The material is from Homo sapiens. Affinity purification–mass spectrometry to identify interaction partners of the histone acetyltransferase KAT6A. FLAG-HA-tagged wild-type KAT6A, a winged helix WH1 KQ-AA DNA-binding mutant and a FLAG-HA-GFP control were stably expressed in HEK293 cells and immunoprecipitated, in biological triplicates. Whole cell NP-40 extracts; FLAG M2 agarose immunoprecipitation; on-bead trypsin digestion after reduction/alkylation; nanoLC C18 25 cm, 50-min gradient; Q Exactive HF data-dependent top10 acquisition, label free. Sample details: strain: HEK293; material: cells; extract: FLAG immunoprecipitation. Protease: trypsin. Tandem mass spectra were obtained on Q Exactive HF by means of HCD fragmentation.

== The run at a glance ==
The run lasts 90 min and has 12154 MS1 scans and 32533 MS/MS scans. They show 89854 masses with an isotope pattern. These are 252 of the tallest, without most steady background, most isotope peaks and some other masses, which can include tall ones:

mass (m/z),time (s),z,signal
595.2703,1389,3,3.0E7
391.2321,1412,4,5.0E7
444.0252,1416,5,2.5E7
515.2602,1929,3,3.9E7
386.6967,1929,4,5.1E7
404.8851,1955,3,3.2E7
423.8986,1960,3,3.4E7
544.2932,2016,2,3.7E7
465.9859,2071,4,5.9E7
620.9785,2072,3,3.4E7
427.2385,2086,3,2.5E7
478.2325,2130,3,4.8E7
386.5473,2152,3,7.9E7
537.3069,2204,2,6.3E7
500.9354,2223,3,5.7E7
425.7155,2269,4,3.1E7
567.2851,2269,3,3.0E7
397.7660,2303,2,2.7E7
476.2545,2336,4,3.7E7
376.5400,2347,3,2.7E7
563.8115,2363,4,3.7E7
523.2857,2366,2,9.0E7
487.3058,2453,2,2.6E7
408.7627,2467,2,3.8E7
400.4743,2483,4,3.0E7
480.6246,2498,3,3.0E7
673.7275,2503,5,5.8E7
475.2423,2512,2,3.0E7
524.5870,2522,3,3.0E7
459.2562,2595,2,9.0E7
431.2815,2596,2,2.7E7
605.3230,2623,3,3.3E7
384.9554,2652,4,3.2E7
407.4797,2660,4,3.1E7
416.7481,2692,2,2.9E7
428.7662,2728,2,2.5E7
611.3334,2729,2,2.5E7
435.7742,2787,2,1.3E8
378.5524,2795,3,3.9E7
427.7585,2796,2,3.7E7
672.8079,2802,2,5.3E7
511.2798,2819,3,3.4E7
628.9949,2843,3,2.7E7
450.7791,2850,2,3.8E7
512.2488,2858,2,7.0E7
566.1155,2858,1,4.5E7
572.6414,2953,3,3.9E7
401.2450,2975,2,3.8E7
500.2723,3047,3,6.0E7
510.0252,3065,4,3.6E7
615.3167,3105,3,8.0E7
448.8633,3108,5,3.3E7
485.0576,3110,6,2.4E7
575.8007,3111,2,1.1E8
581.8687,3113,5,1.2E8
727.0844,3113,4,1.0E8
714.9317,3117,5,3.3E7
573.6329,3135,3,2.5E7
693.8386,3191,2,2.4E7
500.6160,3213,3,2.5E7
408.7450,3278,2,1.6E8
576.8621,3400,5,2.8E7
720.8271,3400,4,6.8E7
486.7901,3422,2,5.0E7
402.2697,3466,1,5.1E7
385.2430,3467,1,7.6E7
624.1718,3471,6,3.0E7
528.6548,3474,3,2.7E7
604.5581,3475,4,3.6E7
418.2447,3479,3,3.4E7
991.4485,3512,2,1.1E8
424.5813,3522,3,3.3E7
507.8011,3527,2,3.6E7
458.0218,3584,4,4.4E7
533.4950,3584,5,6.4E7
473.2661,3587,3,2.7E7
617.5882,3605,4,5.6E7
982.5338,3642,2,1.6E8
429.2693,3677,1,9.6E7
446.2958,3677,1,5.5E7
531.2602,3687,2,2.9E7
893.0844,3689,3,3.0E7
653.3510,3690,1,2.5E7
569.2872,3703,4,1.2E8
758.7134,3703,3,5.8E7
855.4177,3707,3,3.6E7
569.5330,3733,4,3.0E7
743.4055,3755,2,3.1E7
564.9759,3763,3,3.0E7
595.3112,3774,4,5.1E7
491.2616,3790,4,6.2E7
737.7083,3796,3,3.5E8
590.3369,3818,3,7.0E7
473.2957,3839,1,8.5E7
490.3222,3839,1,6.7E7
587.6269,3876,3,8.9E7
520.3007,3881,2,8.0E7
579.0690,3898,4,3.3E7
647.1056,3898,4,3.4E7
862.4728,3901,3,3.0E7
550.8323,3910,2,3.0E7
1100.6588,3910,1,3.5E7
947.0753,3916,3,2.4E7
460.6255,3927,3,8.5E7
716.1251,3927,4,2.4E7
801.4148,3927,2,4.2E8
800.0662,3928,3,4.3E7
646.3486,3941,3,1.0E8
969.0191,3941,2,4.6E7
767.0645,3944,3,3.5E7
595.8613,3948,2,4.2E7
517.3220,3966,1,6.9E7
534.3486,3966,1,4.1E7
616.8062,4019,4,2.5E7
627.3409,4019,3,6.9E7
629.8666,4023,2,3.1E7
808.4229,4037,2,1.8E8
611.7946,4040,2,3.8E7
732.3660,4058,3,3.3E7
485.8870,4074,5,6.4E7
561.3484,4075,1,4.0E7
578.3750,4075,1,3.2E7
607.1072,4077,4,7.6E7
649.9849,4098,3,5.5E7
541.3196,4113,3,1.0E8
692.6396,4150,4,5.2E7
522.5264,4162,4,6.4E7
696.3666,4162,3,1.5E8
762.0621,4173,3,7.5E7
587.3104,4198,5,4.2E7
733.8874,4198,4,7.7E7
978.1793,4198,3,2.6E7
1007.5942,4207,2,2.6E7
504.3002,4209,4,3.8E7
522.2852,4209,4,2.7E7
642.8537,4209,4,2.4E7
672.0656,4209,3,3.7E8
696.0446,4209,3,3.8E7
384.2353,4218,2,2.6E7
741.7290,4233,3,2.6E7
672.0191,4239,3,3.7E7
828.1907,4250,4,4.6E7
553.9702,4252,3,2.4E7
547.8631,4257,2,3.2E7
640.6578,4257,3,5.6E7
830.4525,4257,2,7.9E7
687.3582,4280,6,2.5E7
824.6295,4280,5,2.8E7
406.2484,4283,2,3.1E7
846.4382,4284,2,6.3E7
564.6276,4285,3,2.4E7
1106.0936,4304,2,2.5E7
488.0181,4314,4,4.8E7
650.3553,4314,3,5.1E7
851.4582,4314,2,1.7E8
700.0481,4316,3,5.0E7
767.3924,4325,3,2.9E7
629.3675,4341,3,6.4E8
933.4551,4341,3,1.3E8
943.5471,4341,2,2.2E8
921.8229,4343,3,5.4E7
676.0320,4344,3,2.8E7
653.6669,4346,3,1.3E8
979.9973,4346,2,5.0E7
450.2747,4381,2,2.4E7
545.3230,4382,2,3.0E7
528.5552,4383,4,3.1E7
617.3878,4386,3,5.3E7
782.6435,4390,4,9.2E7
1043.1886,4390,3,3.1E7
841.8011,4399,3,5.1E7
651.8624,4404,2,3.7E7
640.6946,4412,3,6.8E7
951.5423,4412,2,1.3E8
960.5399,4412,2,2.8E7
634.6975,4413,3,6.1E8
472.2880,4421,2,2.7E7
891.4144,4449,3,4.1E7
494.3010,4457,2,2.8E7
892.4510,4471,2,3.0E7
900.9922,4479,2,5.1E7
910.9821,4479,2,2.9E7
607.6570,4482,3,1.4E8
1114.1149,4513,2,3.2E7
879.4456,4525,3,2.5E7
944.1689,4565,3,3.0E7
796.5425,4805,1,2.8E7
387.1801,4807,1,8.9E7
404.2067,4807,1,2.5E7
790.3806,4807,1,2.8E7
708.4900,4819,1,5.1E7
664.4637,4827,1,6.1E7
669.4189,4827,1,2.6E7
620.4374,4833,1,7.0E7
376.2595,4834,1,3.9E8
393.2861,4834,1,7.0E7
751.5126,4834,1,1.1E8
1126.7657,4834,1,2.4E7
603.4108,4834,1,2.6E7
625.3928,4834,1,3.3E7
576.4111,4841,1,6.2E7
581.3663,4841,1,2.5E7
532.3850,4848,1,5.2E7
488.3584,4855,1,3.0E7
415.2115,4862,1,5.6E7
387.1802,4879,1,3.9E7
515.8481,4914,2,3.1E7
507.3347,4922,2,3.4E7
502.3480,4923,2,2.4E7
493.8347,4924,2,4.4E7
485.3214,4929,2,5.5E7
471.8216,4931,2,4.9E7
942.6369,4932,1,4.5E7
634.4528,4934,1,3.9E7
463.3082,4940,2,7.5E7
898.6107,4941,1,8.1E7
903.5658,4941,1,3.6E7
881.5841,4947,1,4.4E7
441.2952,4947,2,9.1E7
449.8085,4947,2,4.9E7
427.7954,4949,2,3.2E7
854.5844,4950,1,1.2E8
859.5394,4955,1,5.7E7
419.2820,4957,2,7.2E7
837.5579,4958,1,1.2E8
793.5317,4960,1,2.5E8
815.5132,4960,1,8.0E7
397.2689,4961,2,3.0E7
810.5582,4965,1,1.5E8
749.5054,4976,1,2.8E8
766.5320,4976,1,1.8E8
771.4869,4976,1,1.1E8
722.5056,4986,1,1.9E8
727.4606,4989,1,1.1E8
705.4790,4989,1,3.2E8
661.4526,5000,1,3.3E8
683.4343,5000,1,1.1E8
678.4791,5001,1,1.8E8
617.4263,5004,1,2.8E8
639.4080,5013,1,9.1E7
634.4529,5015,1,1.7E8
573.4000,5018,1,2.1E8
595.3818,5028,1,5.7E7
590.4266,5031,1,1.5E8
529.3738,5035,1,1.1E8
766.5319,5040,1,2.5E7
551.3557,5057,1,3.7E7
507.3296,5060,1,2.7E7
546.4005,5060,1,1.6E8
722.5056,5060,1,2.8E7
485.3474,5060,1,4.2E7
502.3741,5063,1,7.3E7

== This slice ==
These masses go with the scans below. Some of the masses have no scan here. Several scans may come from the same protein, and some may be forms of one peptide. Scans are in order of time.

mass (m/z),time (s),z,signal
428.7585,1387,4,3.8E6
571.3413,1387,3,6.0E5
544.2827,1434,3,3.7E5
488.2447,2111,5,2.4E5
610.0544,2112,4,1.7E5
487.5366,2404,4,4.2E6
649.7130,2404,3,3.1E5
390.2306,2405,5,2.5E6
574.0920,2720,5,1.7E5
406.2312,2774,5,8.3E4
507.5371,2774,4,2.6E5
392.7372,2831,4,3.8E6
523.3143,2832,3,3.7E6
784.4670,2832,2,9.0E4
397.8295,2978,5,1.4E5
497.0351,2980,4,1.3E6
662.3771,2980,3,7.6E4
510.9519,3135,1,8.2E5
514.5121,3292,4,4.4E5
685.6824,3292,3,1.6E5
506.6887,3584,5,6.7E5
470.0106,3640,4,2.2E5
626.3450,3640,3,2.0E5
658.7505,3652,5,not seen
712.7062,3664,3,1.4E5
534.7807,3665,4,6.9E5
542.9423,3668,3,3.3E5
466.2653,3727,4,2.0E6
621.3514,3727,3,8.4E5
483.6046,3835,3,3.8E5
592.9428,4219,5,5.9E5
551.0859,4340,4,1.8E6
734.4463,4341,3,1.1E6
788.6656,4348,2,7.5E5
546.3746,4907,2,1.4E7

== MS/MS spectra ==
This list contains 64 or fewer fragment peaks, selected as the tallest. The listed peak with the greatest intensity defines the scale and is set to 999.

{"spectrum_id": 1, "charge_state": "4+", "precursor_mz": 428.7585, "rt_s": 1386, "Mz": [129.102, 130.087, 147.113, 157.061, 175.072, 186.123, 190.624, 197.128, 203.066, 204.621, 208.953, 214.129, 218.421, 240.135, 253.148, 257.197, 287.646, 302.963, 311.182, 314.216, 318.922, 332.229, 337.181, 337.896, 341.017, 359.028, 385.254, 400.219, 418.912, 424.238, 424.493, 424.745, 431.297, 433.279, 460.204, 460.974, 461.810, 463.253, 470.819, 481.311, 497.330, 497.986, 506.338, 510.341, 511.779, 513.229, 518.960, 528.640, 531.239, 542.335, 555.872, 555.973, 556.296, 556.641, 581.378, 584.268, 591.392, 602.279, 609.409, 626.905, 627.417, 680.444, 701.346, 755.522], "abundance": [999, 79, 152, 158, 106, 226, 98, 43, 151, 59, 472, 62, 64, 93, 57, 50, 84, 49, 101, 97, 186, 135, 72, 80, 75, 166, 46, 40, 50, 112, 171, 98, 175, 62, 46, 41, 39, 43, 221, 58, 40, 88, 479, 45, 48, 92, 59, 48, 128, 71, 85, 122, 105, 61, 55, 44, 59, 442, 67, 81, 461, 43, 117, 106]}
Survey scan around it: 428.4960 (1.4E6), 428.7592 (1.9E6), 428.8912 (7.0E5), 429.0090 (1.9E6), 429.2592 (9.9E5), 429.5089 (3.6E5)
Candidate peptides:
1. SDEKAAVAGKKPVVGKK (99%)
Protein: Large ribosomal subunit protein uL4 (RPL4, P36578)
Annotated peaks: y1-H2O (129.102); y1-NH3 (130.087); y1 (147.113); a2 (175.072); internal GK (186.123); internal PV (197.128); b2 (203.066); y2-H2O (257.197); y6++ (314.216); y3 (332.229); y10+++ (337.896); internal AGKK (385.254); internal EKAA (400.219); y4 (431.297); b4 (460.204); y14+++ (460.974); y9++ (470.819); internal PVVGK (481.311); y10++ (506.338); b5-H2O (513.229); b5 (531.239); y16+++ (542.335); y11++ (555.872); b6-H2O (584.268); y12++ (591.392); b6 (602.279); y13++ (626.905); y6 (627.417); b7 (701.346)

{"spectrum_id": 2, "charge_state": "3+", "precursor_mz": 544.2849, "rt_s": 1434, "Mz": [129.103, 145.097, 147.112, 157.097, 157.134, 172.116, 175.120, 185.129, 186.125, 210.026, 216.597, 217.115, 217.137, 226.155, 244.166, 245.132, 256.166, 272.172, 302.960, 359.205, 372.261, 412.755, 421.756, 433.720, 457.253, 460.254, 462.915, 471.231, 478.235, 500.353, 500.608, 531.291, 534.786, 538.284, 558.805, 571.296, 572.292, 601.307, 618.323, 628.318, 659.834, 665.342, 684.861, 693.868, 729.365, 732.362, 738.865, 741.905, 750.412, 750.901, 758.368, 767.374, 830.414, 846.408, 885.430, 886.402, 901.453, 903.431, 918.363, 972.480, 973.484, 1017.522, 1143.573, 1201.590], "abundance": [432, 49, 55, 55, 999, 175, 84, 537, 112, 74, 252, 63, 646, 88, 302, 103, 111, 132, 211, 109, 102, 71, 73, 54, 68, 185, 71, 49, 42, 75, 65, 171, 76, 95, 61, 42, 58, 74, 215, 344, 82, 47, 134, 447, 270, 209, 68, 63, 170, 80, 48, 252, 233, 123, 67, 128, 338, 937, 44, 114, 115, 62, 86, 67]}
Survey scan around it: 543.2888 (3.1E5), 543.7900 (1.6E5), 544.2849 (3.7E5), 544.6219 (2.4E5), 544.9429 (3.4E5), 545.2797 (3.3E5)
Candidate peptides:
1. MLGKDEDENVKKPK (99%)
Protein: Nucleolar protein 14 (NOP14, P78316)
Annotated peaks: y1-H2O (129.103); y1 (147.112); a2 (217.137); y2-H2O (226.155); y2 (244.166); b2 (245.132); y3 (372.261); y7-H2O++ (412.755); y7++ (421.756); y12+++ (462.915); y4 (500.353); y13+++ (500.608); y9-H2O++ (534.786); parent-H2O+++ (538.284); y10++ (601.307); y11++ (665.342); y12-H2O++ (684.861); y12++ (693.868); y13-NH3++ (741.905); y13++ (750.412); y10 (1201.590)
Likely co-fragmented peptide: IAATTGNGQPR (2+, m/z 543.29): y1 (175.120); b2 (185.129); b3 (256.166); y2 (272.172); y4 (457.253); y5 (571.296); y6 (628.318); y7 (729.365); y8 (830.414); y9 (901.453); y10 (972.480)

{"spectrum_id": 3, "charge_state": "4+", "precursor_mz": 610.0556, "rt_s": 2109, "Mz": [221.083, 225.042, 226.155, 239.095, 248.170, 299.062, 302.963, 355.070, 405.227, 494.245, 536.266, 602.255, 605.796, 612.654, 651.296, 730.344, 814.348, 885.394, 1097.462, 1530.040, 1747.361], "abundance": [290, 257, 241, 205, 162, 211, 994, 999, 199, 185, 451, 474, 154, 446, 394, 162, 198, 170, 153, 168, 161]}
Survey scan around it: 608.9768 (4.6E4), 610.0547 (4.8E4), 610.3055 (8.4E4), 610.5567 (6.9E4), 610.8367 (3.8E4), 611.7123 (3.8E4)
Candidate peptides:
1. SENRDKKEKPKPDAYDMMVR (90%)
Protein: Nucleolar protein 14 (NOP14, P78316)
Annotated peaks: internal KP (226.155); y3 (405.227); b8++ (494.245); y4 (536.266); b5 (602.255); parent-NH3++++ (605.796); y15+++ (612.654); y5 (651.296); b6 (730.344); y6 (814.348); y7 (885.394); y9 (1097.462)

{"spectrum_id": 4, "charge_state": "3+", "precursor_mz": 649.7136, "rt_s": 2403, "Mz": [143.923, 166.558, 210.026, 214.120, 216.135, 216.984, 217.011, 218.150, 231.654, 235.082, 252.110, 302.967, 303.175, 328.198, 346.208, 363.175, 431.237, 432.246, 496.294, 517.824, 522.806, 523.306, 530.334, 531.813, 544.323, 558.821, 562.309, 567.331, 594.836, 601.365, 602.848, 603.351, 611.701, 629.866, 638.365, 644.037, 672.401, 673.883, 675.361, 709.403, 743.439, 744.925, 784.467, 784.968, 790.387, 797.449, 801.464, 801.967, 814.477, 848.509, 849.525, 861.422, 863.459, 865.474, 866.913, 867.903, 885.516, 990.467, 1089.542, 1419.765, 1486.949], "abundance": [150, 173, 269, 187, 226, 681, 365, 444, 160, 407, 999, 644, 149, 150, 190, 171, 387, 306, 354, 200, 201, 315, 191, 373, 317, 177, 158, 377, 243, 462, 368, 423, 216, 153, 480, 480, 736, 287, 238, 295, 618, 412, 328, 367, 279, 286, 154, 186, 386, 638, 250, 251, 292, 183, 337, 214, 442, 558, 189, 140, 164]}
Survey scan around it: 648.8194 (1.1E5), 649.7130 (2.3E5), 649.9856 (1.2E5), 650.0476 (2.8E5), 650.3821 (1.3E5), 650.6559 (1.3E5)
Candidate peptides:
1. NHKLRVDKAAAAAAALQAK (99%)
Protein: Large ribosomal subunit protein uL4 (RPL4, P36578)
Annotated peaks: internal AAA (214.120); y2 (218.150); b2-NH3 (235.082); b2 (252.110); y3-H2O (328.198); y3 (346.208); b3-NH3 (363.175); b7++ (432.246); b8++ (496.294); b9-H2O++ (522.806); y5 (530.334); b9++ (531.813); b10-NH3++ (558.821); b10++ (567.331); y6 (601.365); b11++ (602.848); b11++ isotope (603.351); y18+++ (611.701); b12++ (638.365); parent-NH3+++ (644.037); y7 (672.401); b13++ (673.883); b14++ (709.403); y8 (743.439); b15++ (744.925); y16++ (784.467); y16++ isotope (784.968); y9-NH3 (797.449); b16++ (801.464); b16++ isotope (801.967); y9 (814.477); y17++ (848.509); y10 (885.516)

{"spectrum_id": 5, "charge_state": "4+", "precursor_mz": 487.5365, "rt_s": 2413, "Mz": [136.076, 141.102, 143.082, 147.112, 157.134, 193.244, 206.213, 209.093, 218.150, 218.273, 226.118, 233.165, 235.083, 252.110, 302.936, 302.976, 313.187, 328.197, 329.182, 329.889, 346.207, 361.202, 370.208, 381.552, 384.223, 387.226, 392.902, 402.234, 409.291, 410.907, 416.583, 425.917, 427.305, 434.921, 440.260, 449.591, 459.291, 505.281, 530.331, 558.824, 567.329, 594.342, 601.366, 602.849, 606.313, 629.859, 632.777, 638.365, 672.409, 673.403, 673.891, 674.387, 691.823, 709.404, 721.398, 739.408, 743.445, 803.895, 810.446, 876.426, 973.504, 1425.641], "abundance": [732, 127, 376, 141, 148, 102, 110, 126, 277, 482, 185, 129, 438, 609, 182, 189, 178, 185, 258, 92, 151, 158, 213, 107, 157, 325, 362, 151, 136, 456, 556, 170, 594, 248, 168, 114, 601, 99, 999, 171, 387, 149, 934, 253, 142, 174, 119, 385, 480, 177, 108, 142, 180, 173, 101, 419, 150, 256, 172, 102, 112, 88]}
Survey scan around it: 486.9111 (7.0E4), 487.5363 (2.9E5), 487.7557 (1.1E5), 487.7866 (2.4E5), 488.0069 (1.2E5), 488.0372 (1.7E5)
The same neutral mass as scan 4, in a different charge state and at about the same time. Shared peaks include that scan's b13++, b14++, y2, y3, y5, y6, y7 and y8.
Candidate peptides:
1. NHKLRVDKAAAAAAALQAK (99%)
Protein: Large ribosomal subunit protein uL4 (RPL4, P36578)
Annotated peaks: internal AA (143.082); y1 (147.112); y2 (218.150); b2-NH3 (235.083); b2 (252.110); internal ALQ (313.187); y7-NH3++ (328.197); y3-NH3 (329.182); y3 (346.207); internal AALQ (384.223); b11+++ (402.234); b12+++ (425.917); b13+++ (449.591); y4 (459.291); y5 (530.331); b10-NH3++ (558.824); b10++ (567.329); b11-NH3++ (594.342); y6 (601.366); b11++ (602.849); b12-NH3++ (629.859); b12++ (638.365); y7 (672.409); b13++ (673.891); b13++ isotope (674.387); b14++ (709.404); y8 (743.445)

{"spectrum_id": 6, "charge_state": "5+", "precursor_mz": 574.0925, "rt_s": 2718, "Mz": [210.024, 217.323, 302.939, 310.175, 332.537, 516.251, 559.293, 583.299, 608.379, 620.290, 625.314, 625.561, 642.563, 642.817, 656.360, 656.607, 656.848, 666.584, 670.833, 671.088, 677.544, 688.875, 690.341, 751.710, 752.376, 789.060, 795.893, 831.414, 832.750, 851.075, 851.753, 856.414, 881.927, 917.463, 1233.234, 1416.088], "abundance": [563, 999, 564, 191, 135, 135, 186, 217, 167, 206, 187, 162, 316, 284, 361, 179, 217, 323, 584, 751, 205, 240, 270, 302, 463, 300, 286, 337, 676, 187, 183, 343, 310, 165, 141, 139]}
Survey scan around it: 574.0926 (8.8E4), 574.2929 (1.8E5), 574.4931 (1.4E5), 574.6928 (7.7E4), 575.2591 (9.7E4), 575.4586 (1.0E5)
Candidate peptides:
1. SVLADQGKSFATASHRNTEEEGLKYK (90%)
Protein: Bcl-2-associated transcription factor 1 (BCLAF1, Q9NYF8)
Annotated peaks: y2 (310.175); y5 (608.379); y20+++ (751.710); y12++ (752.376); y13++ (795.893); y14++ (831.414); y22+++ (832.750); y23+++ (856.414); y15++ (881.927); y16++ (917.463)

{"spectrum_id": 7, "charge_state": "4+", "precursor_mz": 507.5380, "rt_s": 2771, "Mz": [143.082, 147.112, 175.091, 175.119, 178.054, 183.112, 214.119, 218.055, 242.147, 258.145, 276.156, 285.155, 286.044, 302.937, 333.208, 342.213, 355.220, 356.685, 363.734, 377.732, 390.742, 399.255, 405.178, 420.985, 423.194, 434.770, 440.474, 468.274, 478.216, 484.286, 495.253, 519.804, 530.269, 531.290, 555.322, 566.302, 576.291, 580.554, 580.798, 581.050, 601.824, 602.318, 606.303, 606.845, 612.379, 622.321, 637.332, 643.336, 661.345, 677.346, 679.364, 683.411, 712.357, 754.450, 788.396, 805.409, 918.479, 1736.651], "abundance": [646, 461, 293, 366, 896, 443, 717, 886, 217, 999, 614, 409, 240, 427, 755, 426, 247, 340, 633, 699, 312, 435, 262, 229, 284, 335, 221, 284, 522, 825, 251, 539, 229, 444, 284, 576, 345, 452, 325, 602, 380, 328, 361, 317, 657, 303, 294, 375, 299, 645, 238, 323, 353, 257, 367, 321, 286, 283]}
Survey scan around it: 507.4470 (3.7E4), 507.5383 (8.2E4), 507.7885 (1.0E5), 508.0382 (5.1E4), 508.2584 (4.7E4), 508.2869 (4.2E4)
Candidate peptides:
1. LRVDKAAAAAAALQAKSDEK (99%)
Protein: Large ribosomal subunit protein uL4 (RPL4, P36578)
Annotated peaks: internal AA (143.082); y1 (147.112); internal AAA (214.119); internal LQ (242.147); y2-H2O (258.145); y2 (276.156); internal AAAA (285.155); b6-H2O++ (333.208); b6++ (342.213); b7++ (377.732); y4 (478.216); b4 (484.286); b11++ (519.804); b12++ (555.322); y11++ (566.302); y12++ (601.824); y5 (606.303); b5 (612.379); y13++ (637.332); y6 (677.346); b6 (683.411); b7 (754.450); y7 (805.409); y8 (918.479)

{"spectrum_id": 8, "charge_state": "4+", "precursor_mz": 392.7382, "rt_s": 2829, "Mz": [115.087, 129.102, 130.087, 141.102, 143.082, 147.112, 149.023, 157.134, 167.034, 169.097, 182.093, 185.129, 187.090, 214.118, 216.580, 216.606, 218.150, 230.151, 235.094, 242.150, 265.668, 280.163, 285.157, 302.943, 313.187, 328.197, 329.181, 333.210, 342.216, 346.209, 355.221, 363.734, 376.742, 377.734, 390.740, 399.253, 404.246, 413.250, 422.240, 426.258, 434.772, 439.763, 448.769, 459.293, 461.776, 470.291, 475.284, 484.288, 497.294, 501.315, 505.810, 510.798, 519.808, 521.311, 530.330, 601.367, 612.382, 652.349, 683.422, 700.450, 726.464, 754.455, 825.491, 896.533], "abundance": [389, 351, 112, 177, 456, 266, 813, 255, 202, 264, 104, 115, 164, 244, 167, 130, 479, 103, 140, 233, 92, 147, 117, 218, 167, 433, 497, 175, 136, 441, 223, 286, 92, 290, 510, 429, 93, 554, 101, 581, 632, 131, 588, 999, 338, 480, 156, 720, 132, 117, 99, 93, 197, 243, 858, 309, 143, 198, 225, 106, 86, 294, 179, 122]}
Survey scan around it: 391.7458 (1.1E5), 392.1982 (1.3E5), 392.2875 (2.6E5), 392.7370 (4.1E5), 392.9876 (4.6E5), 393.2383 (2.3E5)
Relative to scan 5, this peptide measures about 379.19 Da lighter. Shared peaks include that scan's y1, y2, y3, y4, y5 and y6. Moved by the same mass, divided by the ion's charge: scan 5's b10++ to 377.734 (b7++ here), b11++ to 413.250 (b8++ here), b12++ to 448.769 (b9++ here), b14++ to 519.808 (b11++ here).
Candidate peptides:
1. LRVDKAAAAAAALQAK (99%)
Protein: Large ribosomal subunit protein uL4 (RPL4, P36578)
Annotated peaks: internal AA-CO (115.087); y1-H2O (129.102); y1-NH3 (130.087); internal AA (143.082); y1 (147.112); internal AL-CO (157.134); internal AL (185.129); internal AAA (214.118); y2 (218.150); y4++ (230.151); internal LQ (242.150); y5++ (265.668); internal AAAA (285.157); internal ALQ (313.187); y3-H2O (328.197); y3-NH3 (329.181); b6-H2O++ (333.210); b6++ (342.216); y3 (346.209); b7++ (377.734); b8-H2O++ (404.246); b8++ (413.250); b9-H2O++ (439.763); b9++ (448.769); y4 (459.293); b10-H2O++ (475.284); b4 (484.288); b11-H2O++ (510.798); b11++ (519.808); y5 (530.330); y6 (601.367); b5 (612.382); b6 (683.422); a7 (726.464); b7 (754.455); b8 (825.491); b9 (896.533)

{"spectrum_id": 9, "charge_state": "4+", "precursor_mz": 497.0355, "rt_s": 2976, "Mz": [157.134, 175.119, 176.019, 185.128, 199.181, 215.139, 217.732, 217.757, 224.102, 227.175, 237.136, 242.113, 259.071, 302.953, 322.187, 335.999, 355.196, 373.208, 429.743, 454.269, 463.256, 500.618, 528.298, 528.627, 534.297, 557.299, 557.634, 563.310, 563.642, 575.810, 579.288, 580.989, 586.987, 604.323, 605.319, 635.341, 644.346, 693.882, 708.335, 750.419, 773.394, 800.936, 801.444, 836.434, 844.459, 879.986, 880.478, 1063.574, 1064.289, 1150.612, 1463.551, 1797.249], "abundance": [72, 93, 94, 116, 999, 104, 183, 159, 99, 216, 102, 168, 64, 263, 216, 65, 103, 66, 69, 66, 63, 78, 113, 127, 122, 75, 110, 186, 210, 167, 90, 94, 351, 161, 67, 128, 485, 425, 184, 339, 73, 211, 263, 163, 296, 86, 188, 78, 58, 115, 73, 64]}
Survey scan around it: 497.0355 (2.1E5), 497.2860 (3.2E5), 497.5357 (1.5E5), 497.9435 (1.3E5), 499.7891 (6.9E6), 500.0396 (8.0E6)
Candidate peptides:
1. LLASTLVHSVKKEQEFR (99%)
Protein: Bcl-2-associated transcription factor 1 (BCLAF1, Q9NYF8)
Annotated peaks: internal LA-CO (157.134); y1 (175.119); internal LA (185.128); a2 (199.181); internal TL (215.139); b2 (227.175); internal VH (237.136); y2 (322.187); y8+++ (355.196); internal LAST (373.208); y12+++ (500.618); y13+++ (534.297); y14+++ (563.310); y14+++ isotope (563.642); y9++ (575.810); y4 (579.288); y15+++ (586.987); y10-H2O++ (635.341); y10++ (644.346); y11++ (693.882); y5 (708.335); y12++ (750.419); y13++ (800.936); y13++ isotope (801.444); y6 (836.434); y14++ (844.459); y15++ (879.986); y8 (1063.574); y9 (1150.612)

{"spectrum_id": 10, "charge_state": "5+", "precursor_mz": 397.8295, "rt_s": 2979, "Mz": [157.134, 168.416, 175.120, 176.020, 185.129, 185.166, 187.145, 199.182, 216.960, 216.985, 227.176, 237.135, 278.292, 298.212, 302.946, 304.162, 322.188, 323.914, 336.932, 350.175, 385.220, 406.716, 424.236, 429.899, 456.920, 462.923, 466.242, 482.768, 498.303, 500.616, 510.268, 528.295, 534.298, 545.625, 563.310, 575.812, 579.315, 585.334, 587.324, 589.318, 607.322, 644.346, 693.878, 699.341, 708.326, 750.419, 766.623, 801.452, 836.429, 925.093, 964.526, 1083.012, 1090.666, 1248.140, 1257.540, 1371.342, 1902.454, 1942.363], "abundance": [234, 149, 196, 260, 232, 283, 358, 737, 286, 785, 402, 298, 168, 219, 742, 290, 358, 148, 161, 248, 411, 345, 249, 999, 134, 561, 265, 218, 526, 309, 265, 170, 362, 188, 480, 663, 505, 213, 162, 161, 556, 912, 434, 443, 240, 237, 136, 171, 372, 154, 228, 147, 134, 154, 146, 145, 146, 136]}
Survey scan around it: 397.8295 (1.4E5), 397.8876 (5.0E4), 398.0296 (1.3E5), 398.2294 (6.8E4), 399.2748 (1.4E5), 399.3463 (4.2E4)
The same neutral mass as scan 9, in a different charge state and at about the same time. The peaks in common include that scan's y6, y9++, y10++, y11++, y12++, y12+++, y13+++ and y14+++.
Candidate peptides:
1. LLASTLVHSVKKEQEFR (99%)
Protein: Bcl-2-associated transcription factor 1 (BCLAF1, Q9NYF8)
Annotated peaks: internal LA-CO (157.134); y1 (175.120); internal LA (185.129); a2 (199.182); b2 (227.176); internal VH (237.135); b3 (298.212); y2 (322.188); y10+++ (429.899); y11+++ (462.923); y7++ (482.768); y12+++ (500.616); y13+++ (534.298); y14+++ (563.310); y9++ (575.812); y10++ (644.346); y11++ (693.878); y5 (708.326); y12++ (750.419); y6 (836.429); y7 (964.526)

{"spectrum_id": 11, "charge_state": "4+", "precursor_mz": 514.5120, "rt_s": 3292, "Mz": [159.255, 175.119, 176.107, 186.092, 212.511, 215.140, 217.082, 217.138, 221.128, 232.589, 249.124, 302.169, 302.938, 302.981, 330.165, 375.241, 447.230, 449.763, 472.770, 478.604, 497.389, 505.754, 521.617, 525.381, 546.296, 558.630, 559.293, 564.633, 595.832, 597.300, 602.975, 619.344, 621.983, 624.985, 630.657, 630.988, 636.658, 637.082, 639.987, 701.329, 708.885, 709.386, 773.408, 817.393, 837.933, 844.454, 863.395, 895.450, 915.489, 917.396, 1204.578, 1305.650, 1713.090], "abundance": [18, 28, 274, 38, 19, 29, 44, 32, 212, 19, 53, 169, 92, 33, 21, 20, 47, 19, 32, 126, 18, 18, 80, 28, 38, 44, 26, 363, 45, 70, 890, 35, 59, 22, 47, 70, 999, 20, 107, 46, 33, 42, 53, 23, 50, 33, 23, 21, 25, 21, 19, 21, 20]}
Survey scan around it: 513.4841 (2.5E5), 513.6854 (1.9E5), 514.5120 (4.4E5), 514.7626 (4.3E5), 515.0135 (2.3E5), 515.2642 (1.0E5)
Candidate peptides:
1. FTDEESRVFLLDRGNTR (99%)
Protein: Bcl-2-associated transcription factor 1 (BCLAF1, Q9NYF8)
Annotated peaks: y1 (175.119); internal TD (217.082); a2 (221.128); b2 (249.124); y5++ (302.169); y4 (447.230); y8++ (472.770); y12+++ (478.604); y13+++ (521.617); y9++ (546.296); y14+++ (564.633); y10++ (595.832); y15+++ (602.975); y16+++ (636.658); y6-NH3 (701.329); y12-NH3++ (708.885); y12-NH3++ isotope (709.386); y13-NH3++ (773.408); y14-NH3++ (837.933); y15-NH3++ (895.450)

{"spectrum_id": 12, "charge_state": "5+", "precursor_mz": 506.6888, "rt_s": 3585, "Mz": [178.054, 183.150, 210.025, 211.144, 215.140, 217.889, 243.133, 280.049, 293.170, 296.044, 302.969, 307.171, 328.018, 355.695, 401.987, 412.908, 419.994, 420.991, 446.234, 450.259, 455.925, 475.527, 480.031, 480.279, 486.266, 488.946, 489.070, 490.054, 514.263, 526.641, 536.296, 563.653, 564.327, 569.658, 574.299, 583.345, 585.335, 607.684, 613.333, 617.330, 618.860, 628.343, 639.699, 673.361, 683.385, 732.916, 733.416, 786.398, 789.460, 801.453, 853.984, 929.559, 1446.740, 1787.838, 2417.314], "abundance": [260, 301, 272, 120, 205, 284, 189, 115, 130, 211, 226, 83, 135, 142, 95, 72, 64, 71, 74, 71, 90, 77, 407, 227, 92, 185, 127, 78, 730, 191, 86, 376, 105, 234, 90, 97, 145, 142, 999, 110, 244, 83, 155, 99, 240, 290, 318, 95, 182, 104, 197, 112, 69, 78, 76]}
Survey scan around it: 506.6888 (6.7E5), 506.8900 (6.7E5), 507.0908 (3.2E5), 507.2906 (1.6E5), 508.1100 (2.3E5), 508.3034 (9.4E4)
Candidate peptides:
1. VREEVPLELVEAHVKKVQEAAR (99%)
Protein: SWI/SNF complex subunit SMARCC1 (SMARCC1, Q92922)
Annotated peaks: internal PL-CO (183.150); internal PL (211.144); internal LE-CO (215.140); internal LE (243.133); b5++ (307.171); b6++ (355.695); y11+++ (412.908); y4 (446.234); y12+++ (455.925); a4 (486.266); y13+++ (488.946); b4 (514.263); y14+++ (526.641); y15+++ (569.658); y5 (574.299); y10++ (583.345); a5 (585.335); b5 (613.333); y11++ (618.860); y17+++ (639.699); y6 (673.361); y12++ (683.385); y13++ (732.916); y13++ isotope (733.416); y14++ (789.460); y7 (801.453); y15++ (853.984); y8 (929.559)

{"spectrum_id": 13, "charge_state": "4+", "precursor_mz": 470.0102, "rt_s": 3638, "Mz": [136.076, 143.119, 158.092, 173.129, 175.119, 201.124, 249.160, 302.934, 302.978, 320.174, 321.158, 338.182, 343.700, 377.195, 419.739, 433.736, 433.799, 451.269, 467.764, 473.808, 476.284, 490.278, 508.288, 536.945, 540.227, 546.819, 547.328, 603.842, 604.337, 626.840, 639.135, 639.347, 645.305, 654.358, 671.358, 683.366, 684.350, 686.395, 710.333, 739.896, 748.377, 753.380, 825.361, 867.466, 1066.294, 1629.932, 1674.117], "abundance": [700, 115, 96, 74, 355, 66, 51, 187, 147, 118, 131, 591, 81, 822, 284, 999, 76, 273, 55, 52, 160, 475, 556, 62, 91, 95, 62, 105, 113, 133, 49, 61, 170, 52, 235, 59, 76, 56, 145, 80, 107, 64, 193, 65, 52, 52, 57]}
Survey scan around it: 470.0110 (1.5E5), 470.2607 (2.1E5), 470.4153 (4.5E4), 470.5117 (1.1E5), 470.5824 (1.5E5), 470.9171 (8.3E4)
Candidate peptides:
1. IRMTHNLLLNYGLYR (99%)
Protein: Histone deacetylase 2 (HDAC2, Q92769) (or a close relative)
Annotated peaks: imm(Y) (136.076); y1-NH3 (158.092); y1 (175.119); b3++ (201.124); b5++ (320.174); y2-NH3 (321.158); y2 (338.182); b6++ (377.195); b7++ (433.736); y3 (451.269); b8++ (490.278); y4 (508.288); b9++ (546.819); b10++ (603.842); b5 (639.347); y5 (671.358); b6 (753.380)

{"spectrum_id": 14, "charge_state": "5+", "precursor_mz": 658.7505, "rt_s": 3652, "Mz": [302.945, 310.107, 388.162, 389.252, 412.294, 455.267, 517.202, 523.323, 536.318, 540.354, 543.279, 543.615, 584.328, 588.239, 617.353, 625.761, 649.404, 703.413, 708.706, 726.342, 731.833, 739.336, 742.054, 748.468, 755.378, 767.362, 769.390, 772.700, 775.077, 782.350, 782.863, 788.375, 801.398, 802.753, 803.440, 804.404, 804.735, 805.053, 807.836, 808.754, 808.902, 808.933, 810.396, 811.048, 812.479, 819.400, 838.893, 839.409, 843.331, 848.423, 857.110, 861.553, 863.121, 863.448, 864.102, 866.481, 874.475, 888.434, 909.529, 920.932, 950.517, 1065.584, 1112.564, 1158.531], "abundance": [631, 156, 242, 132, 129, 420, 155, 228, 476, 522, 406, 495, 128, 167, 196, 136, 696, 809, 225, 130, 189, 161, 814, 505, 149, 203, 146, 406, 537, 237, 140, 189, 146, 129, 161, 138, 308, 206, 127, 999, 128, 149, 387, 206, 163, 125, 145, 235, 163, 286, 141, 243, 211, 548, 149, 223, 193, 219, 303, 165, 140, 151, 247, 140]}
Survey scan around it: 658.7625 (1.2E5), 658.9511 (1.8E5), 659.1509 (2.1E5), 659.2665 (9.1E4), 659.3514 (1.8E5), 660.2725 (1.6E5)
Candidate peptides:
1. KVLAQYYTVTDEHHRSEEELLVIFNKK (99%)
Protein: Cell growth-regulating nucleolar protein (LYAR, Q9NX58)
Annotated peaks: y3 (389.252); b4 (412.294); b5-NH3 (523.323); y4 (536.318); b5 (540.354); b10++ (584.328); y5 (649.404); b6 (703.413); y18+++ (742.054); y6 (748.468); b19+++ (772.700); y19+++ (775.077); y20+++ (808.754); b20+++ (810.396); y7 (861.553); y21+++ (863.121); y21+++ isotope (863.448); b7 (866.481); y18++ (1112.564); b19++ (1158.531)

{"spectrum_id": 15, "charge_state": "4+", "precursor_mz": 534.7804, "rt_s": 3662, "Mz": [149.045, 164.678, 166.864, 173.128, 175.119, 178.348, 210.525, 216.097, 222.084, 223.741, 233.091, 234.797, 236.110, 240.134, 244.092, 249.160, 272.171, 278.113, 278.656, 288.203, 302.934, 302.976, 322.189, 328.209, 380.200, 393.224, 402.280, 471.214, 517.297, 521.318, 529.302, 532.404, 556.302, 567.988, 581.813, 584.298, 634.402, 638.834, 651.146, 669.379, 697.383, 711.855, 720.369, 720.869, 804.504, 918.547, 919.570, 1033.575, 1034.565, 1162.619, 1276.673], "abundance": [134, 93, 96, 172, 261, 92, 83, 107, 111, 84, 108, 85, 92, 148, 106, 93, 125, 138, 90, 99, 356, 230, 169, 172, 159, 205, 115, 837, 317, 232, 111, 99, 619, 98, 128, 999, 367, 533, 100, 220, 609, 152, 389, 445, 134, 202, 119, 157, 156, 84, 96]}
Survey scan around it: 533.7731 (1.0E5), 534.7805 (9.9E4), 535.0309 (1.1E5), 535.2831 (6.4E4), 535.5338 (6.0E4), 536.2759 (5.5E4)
Candidate peptides:
1. RGPC[Carbamidomethyl]IIYNEDNGIIKAFR (99%)
Protein: Large ribosomal subunit protein uL4 (RPL4, P36578)
Annotated peaks: y1 (175.119); internal NE-CO (216.097); b4++ (236.110); internal NE (244.092); internal YN (278.113); y2 (322.189); y3 (393.224); b4 (471.214); y9++ (517.297); y4 (521.318); a5 (556.302); y10++ (581.813); b5 (584.298); y5 (634.402); y11++ (638.834); b6 (697.383); y12-NH3++ (711.855); y12++ (720.369); y12++ isotope (720.869); y7 (804.504); y8 (918.547); y9 (1033.575); y10 (1162.619); y11 (1276.673)

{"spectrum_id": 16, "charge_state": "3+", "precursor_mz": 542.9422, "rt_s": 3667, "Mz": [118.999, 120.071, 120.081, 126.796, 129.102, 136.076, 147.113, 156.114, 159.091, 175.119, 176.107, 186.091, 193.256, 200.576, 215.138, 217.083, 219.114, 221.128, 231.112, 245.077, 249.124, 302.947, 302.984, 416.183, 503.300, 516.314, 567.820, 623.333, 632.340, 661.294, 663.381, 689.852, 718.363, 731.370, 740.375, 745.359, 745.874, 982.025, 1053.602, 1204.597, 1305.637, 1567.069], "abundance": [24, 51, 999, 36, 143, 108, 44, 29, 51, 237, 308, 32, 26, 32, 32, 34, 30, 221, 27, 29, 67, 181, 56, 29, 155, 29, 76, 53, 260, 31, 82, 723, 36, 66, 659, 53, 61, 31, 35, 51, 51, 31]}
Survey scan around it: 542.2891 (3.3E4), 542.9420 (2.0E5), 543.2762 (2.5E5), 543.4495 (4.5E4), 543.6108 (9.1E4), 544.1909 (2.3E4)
Candidate peptides:
1. FTDEESRVFLLDR (99%)
Protein: Bcl-2-associated transcription factor 1 (BCLAF1, Q9NYF8)
Annotated peaks: imm(F) (120.081); y1 (175.119); internal TD (217.083); a2 (221.128); b2-H2O (231.112); internal DE (245.077); b2 (249.124); y8++ (503.300); y4 (516.314); y9++ (567.820); y10-H2O++ (623.333); y10++ (632.340); y5 (663.381); y11++ (689.852); y12-H2O++ (731.370); y12++ (740.375)

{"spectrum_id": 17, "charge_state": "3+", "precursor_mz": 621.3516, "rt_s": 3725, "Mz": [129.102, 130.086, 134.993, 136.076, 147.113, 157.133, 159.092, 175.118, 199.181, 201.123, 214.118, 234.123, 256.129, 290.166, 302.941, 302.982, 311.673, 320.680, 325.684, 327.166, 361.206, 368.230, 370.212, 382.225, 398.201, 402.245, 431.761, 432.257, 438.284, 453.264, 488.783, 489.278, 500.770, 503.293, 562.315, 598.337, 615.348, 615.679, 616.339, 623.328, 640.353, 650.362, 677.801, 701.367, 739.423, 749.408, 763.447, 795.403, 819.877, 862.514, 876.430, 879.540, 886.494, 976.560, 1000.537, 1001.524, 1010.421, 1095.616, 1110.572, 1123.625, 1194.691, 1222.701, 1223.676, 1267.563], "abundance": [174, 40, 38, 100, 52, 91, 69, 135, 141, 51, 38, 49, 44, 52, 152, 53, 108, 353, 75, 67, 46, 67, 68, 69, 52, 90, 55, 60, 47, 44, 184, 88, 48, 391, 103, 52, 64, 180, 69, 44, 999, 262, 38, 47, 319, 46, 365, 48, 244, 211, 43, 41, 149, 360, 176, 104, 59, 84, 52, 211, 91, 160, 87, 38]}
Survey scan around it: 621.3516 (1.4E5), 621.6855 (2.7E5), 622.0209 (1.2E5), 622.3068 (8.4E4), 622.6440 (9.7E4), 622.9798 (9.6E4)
Candidate peptides:
1. APIRPDIVNFVHTNLR (99%)
Protein: Large ribosomal subunit protein uL4 (RPL4, P36578)
Annotated peaks: y1 (175.118); internal VN (214.118); y5-H2O++ (311.673); y5++ (320.680); b6++ (325.684); y6-H2O++ (361.206); y6++ (370.212); b7++ (382.225); y3 (402.245); b8++ (431.761); b4 (438.284); b9++ (488.783); y8++ (500.770); y4 (503.293); b10++ (562.315); y10-NH3++ (598.337); parent-H2O+++ (615.348); parent-NH3+++ (615.679); y5-NH3 (623.328); y5 (640.353); b6 (650.362); y6 (739.423); b7 (763.447); b8 (862.514); y7 (886.494); b9 (976.560); y8 (1000.537); b10 (1123.625); y10-H2O (1194.691); b11 (1222.701)

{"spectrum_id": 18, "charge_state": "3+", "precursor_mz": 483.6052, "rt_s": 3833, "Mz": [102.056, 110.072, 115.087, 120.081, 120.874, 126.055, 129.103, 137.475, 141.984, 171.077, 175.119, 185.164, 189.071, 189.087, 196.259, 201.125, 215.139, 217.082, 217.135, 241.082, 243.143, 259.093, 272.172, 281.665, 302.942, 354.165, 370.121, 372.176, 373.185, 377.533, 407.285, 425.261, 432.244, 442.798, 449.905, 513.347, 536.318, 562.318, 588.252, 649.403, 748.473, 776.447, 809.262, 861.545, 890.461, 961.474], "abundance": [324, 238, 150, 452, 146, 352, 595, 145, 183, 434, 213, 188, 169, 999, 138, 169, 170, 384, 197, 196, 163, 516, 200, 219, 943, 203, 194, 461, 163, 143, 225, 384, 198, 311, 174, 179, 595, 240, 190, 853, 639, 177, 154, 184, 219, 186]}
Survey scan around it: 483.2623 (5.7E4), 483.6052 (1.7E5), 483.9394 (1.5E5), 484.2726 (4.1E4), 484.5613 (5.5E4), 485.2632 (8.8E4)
Relative to scan 14, this peptide measures about 1840.92 Da lighter. Shared peaks include scan 14's y4, y5 and y6.
Candidate peptides:
1. SEEELLVIFNKK (90%)
Protein: Cell growth-regulating nucleolar protein (LYAR, Q9NX58)
Annotated peaks: imm(E) (102.056); imm(F) (120.081); y1-H2O (129.103); a2 (189.087); b2 (217.082); internal EEL-H2O (354.165); internal EEL (372.176); y4 (536.318); b5 (588.252); y5 (649.403); y6 (748.473)

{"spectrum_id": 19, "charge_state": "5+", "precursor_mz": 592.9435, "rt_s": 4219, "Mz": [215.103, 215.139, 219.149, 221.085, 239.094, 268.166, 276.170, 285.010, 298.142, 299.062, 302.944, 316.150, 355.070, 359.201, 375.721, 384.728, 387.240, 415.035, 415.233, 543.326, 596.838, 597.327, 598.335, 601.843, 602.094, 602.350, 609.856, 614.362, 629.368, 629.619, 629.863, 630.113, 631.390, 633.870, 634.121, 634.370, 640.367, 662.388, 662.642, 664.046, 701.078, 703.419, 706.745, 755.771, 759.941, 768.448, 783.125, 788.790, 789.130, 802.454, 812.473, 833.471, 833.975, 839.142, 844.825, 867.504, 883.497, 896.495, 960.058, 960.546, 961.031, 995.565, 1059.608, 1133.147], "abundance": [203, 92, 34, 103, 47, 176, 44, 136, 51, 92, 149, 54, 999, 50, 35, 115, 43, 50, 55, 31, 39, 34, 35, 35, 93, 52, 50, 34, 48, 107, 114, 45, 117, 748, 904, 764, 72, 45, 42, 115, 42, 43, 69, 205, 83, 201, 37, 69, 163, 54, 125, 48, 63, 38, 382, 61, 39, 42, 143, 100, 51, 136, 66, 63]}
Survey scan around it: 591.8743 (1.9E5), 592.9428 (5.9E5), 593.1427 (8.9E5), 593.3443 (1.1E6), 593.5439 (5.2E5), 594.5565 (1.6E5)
Candidate peptides:
1. N[Deamidated]VTLPAVFKAPIRPDIVNFVHTNLRK (95%)
Protein: Large ribosomal subunit protein uL4 (RPL4, P36578)
Annotated peaks: b2 (215.103); internal PAV (268.166); b3-H2O (298.142); b3 (316.150); y6-H2O++ (375.721); y6++ (384.728); internal PAVF (415.233); internal PAVFK (543.326); b6 (597.327); y10++ (614.362); y5 (631.390); y16+++ (640.367); y11-NH3++ (662.388); y17+++ (664.046); y18+++ (706.745); y19+++ (755.771); y6 (768.448); y20+++ (788.790); y20+++ isotope (789.130); b15-NH3++ (802.454); y21+++ (812.473); y22+++ (844.825); y7 (867.504); y16++ (960.058); y17++ (995.565); y18++ (1059.608); y19++ (1133.147)

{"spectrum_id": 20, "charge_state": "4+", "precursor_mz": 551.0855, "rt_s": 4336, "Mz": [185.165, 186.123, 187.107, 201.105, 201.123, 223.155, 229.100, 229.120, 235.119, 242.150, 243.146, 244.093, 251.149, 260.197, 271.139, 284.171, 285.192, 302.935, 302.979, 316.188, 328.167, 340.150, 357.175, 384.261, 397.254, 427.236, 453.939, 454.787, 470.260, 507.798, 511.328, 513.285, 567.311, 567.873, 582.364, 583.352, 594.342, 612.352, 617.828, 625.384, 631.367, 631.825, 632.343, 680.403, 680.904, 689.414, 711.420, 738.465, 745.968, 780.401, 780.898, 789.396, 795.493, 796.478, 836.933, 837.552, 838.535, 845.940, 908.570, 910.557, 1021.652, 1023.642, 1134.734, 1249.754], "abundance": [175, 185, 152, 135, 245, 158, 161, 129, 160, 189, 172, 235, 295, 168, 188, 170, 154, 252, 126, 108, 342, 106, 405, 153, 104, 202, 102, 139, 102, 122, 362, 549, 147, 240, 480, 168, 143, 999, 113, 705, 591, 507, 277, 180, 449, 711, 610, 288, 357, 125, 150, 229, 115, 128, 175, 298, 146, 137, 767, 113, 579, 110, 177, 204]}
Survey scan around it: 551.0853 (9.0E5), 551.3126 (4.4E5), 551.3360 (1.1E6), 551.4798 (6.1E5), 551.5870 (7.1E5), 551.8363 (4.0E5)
Candidate peptides:
1. GKVPMVVLQDILAVRPPQIK (99%)
Protein: Chromatin assembly factor 1 subunit A (CHAF1A, Q13111)
Annotated peaks: b2 (186.123); internal PM-CO (201.105); internal DI-CO (201.123); internal PM (229.100); internal DI (229.120); internal LQ (242.150); internal QD (244.093); y2 (260.197); b3 (285.192); internal VPM (328.167); internal LQD (357.175); internal VPMV (427.236); y8++ (454.787); internal LQDI (470.260); y9++ (511.328); b5 (513.285); y10++ (567.873); y5 (582.364); b6-H2O (594.342); b6 (612.352); y11++ (625.384); y12-H2O++ (680.403); y12-NH3++ (680.904); y12++ (689.414); b7 (711.420); y6 (738.465); y13++ (745.968); y14++ (795.493); y8 (908.570); y16++ (910.557); y9 (1021.652); y10 (1134.734); y11 (1249.754)

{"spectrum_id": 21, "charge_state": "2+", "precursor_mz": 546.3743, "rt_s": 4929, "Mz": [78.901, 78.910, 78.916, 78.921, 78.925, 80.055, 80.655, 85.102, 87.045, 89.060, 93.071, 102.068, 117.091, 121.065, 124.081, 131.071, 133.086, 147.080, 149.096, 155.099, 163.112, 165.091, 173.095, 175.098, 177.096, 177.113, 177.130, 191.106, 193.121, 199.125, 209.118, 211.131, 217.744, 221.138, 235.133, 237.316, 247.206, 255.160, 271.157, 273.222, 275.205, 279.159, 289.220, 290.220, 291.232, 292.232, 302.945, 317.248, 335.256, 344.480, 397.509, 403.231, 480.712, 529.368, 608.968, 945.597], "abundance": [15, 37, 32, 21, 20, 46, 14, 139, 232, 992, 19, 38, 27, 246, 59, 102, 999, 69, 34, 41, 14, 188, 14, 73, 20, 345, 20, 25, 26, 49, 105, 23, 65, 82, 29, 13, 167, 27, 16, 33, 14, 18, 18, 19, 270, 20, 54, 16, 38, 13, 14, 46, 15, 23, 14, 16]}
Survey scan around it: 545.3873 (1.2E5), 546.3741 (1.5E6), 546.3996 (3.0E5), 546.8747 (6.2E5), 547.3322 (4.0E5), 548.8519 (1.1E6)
Candidate peptides:
1. RPLPKKPKK (60%)
Protein: Cyclin-dependent kinases regulatory subunit 1 (CKS1B, P61024), if the peptide is right
Annotated peaks: y2 (275.205)

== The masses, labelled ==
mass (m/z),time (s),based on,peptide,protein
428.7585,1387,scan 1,SDEKAAVAGKKPVVGKK,RPL4
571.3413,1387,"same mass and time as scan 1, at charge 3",SDEKAAVAGKKPVVGKK,RPL4
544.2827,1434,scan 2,MLGKDEDENVKKPK,NOP14
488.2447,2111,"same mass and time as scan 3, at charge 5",SENRDKKEKPKPDAYDMMVR,NOP14
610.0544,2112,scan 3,SENRDKKEKPKPDAYDMMVR,NOP14
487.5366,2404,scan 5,NHKLRVDKAAAAAAALQAK,RPL4
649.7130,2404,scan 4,NHKLRVDKAAAAAAALQAK,RPL4
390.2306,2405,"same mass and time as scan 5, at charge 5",NHKLRVDKAAAAAAALQAK,RPL4
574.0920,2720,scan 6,SVLADQGKSFATASHRNTEEEGLKYK,BCLAF1
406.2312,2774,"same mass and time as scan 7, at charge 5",LRVDKAAAAAAALQAKSDEK,RPL4
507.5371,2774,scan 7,LRVDKAAAAAAALQAKSDEK,RPL4
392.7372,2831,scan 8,LRVDKAAAAAAALQAK,RPL4
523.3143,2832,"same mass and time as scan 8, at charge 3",LRVDKAAAAAAALQAK,RPL4
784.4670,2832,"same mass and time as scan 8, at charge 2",LRVDKAAAAAAALQAK,RPL4
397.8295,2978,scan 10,LLASTLVHSVKKEQEFR,BCLAF1
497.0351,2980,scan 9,LLASTLVHSVKKEQEFR,BCLAF1
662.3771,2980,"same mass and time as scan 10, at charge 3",LLASTLVHSVKKEQEFR,BCLAF1
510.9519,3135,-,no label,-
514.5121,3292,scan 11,FTDEESRVFLLDRGNTR,BCLAF1
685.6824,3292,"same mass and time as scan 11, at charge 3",FTDEESRVFLLDRGNTR,BCLAF1
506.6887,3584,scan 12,VREEVPLELVEAHVKKVQEAAR,SMARCC1
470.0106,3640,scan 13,IRMTHNLLLNYGLYR,HDAC2 (or a close relative)
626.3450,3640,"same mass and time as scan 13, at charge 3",IRMTHNLLLNYGLYR,HDAC2 (or a close relative)
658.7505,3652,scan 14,KVLAQYYTVTDEHHRSEEELLVIFNKK,LYAR
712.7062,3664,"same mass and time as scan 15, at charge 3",RGPC[Carbamidomethyl]IIYNEDNGIIKAFR,RPL4
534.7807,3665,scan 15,RGPC[Carbamidomethyl]IIYNEDNGIIKAFR,RPL4
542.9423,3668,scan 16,FTDEESRVFLLDR,BCLAF1
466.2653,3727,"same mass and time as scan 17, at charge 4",APIRPDIVNFVHTNLR,RPL4
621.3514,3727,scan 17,APIRPDIVNFVHTNLR,RPL4
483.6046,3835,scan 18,SEEELLVIFNKK,LYAR
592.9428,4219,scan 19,N[Deamidated]VTLPAVFKAPIRPDIVNFVHTNLRK,RPL4
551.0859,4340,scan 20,GKVPMVVLQDILAVRPPQIK,CHAF1A
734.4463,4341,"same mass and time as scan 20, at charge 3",GKVPMVVLQDILAVRPPQIK,CHAF1A
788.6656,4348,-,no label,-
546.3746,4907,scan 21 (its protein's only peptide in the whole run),RPLPKKPKK (uncertain),"CKS1B, if the peptide is right (rests on one peptide)"

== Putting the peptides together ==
- Scans 1, 4, 5, 7, 8, 15, 17 and 19: 7 peptides of Large ribosomal subunit protein uL4 (RPL4, P36578). These scans cover residues 21-46, 205-222 and 346-381 of its 427 residues.
- Scans 2 and 3: 2 peptides of Nucleolar protein 14 (NOP14, P78316). These scans cover residues 239-258 and 297-310 of its 857 residues.
- Scans 6, 9, 10, 11 and 16: 4 peptides of Bcl-2-associated transcription factor 1 (BCLAF1, Q9NYF8). These scans cover residues 340-356, 414-439 and 570-586 of its 920 residues.
- Scans 14 and 18: 2 peptides of Cell growth-regulating nucleolar protein (LYAR, Q9NX58). These scans cover residues 335-361 of its 379 residues.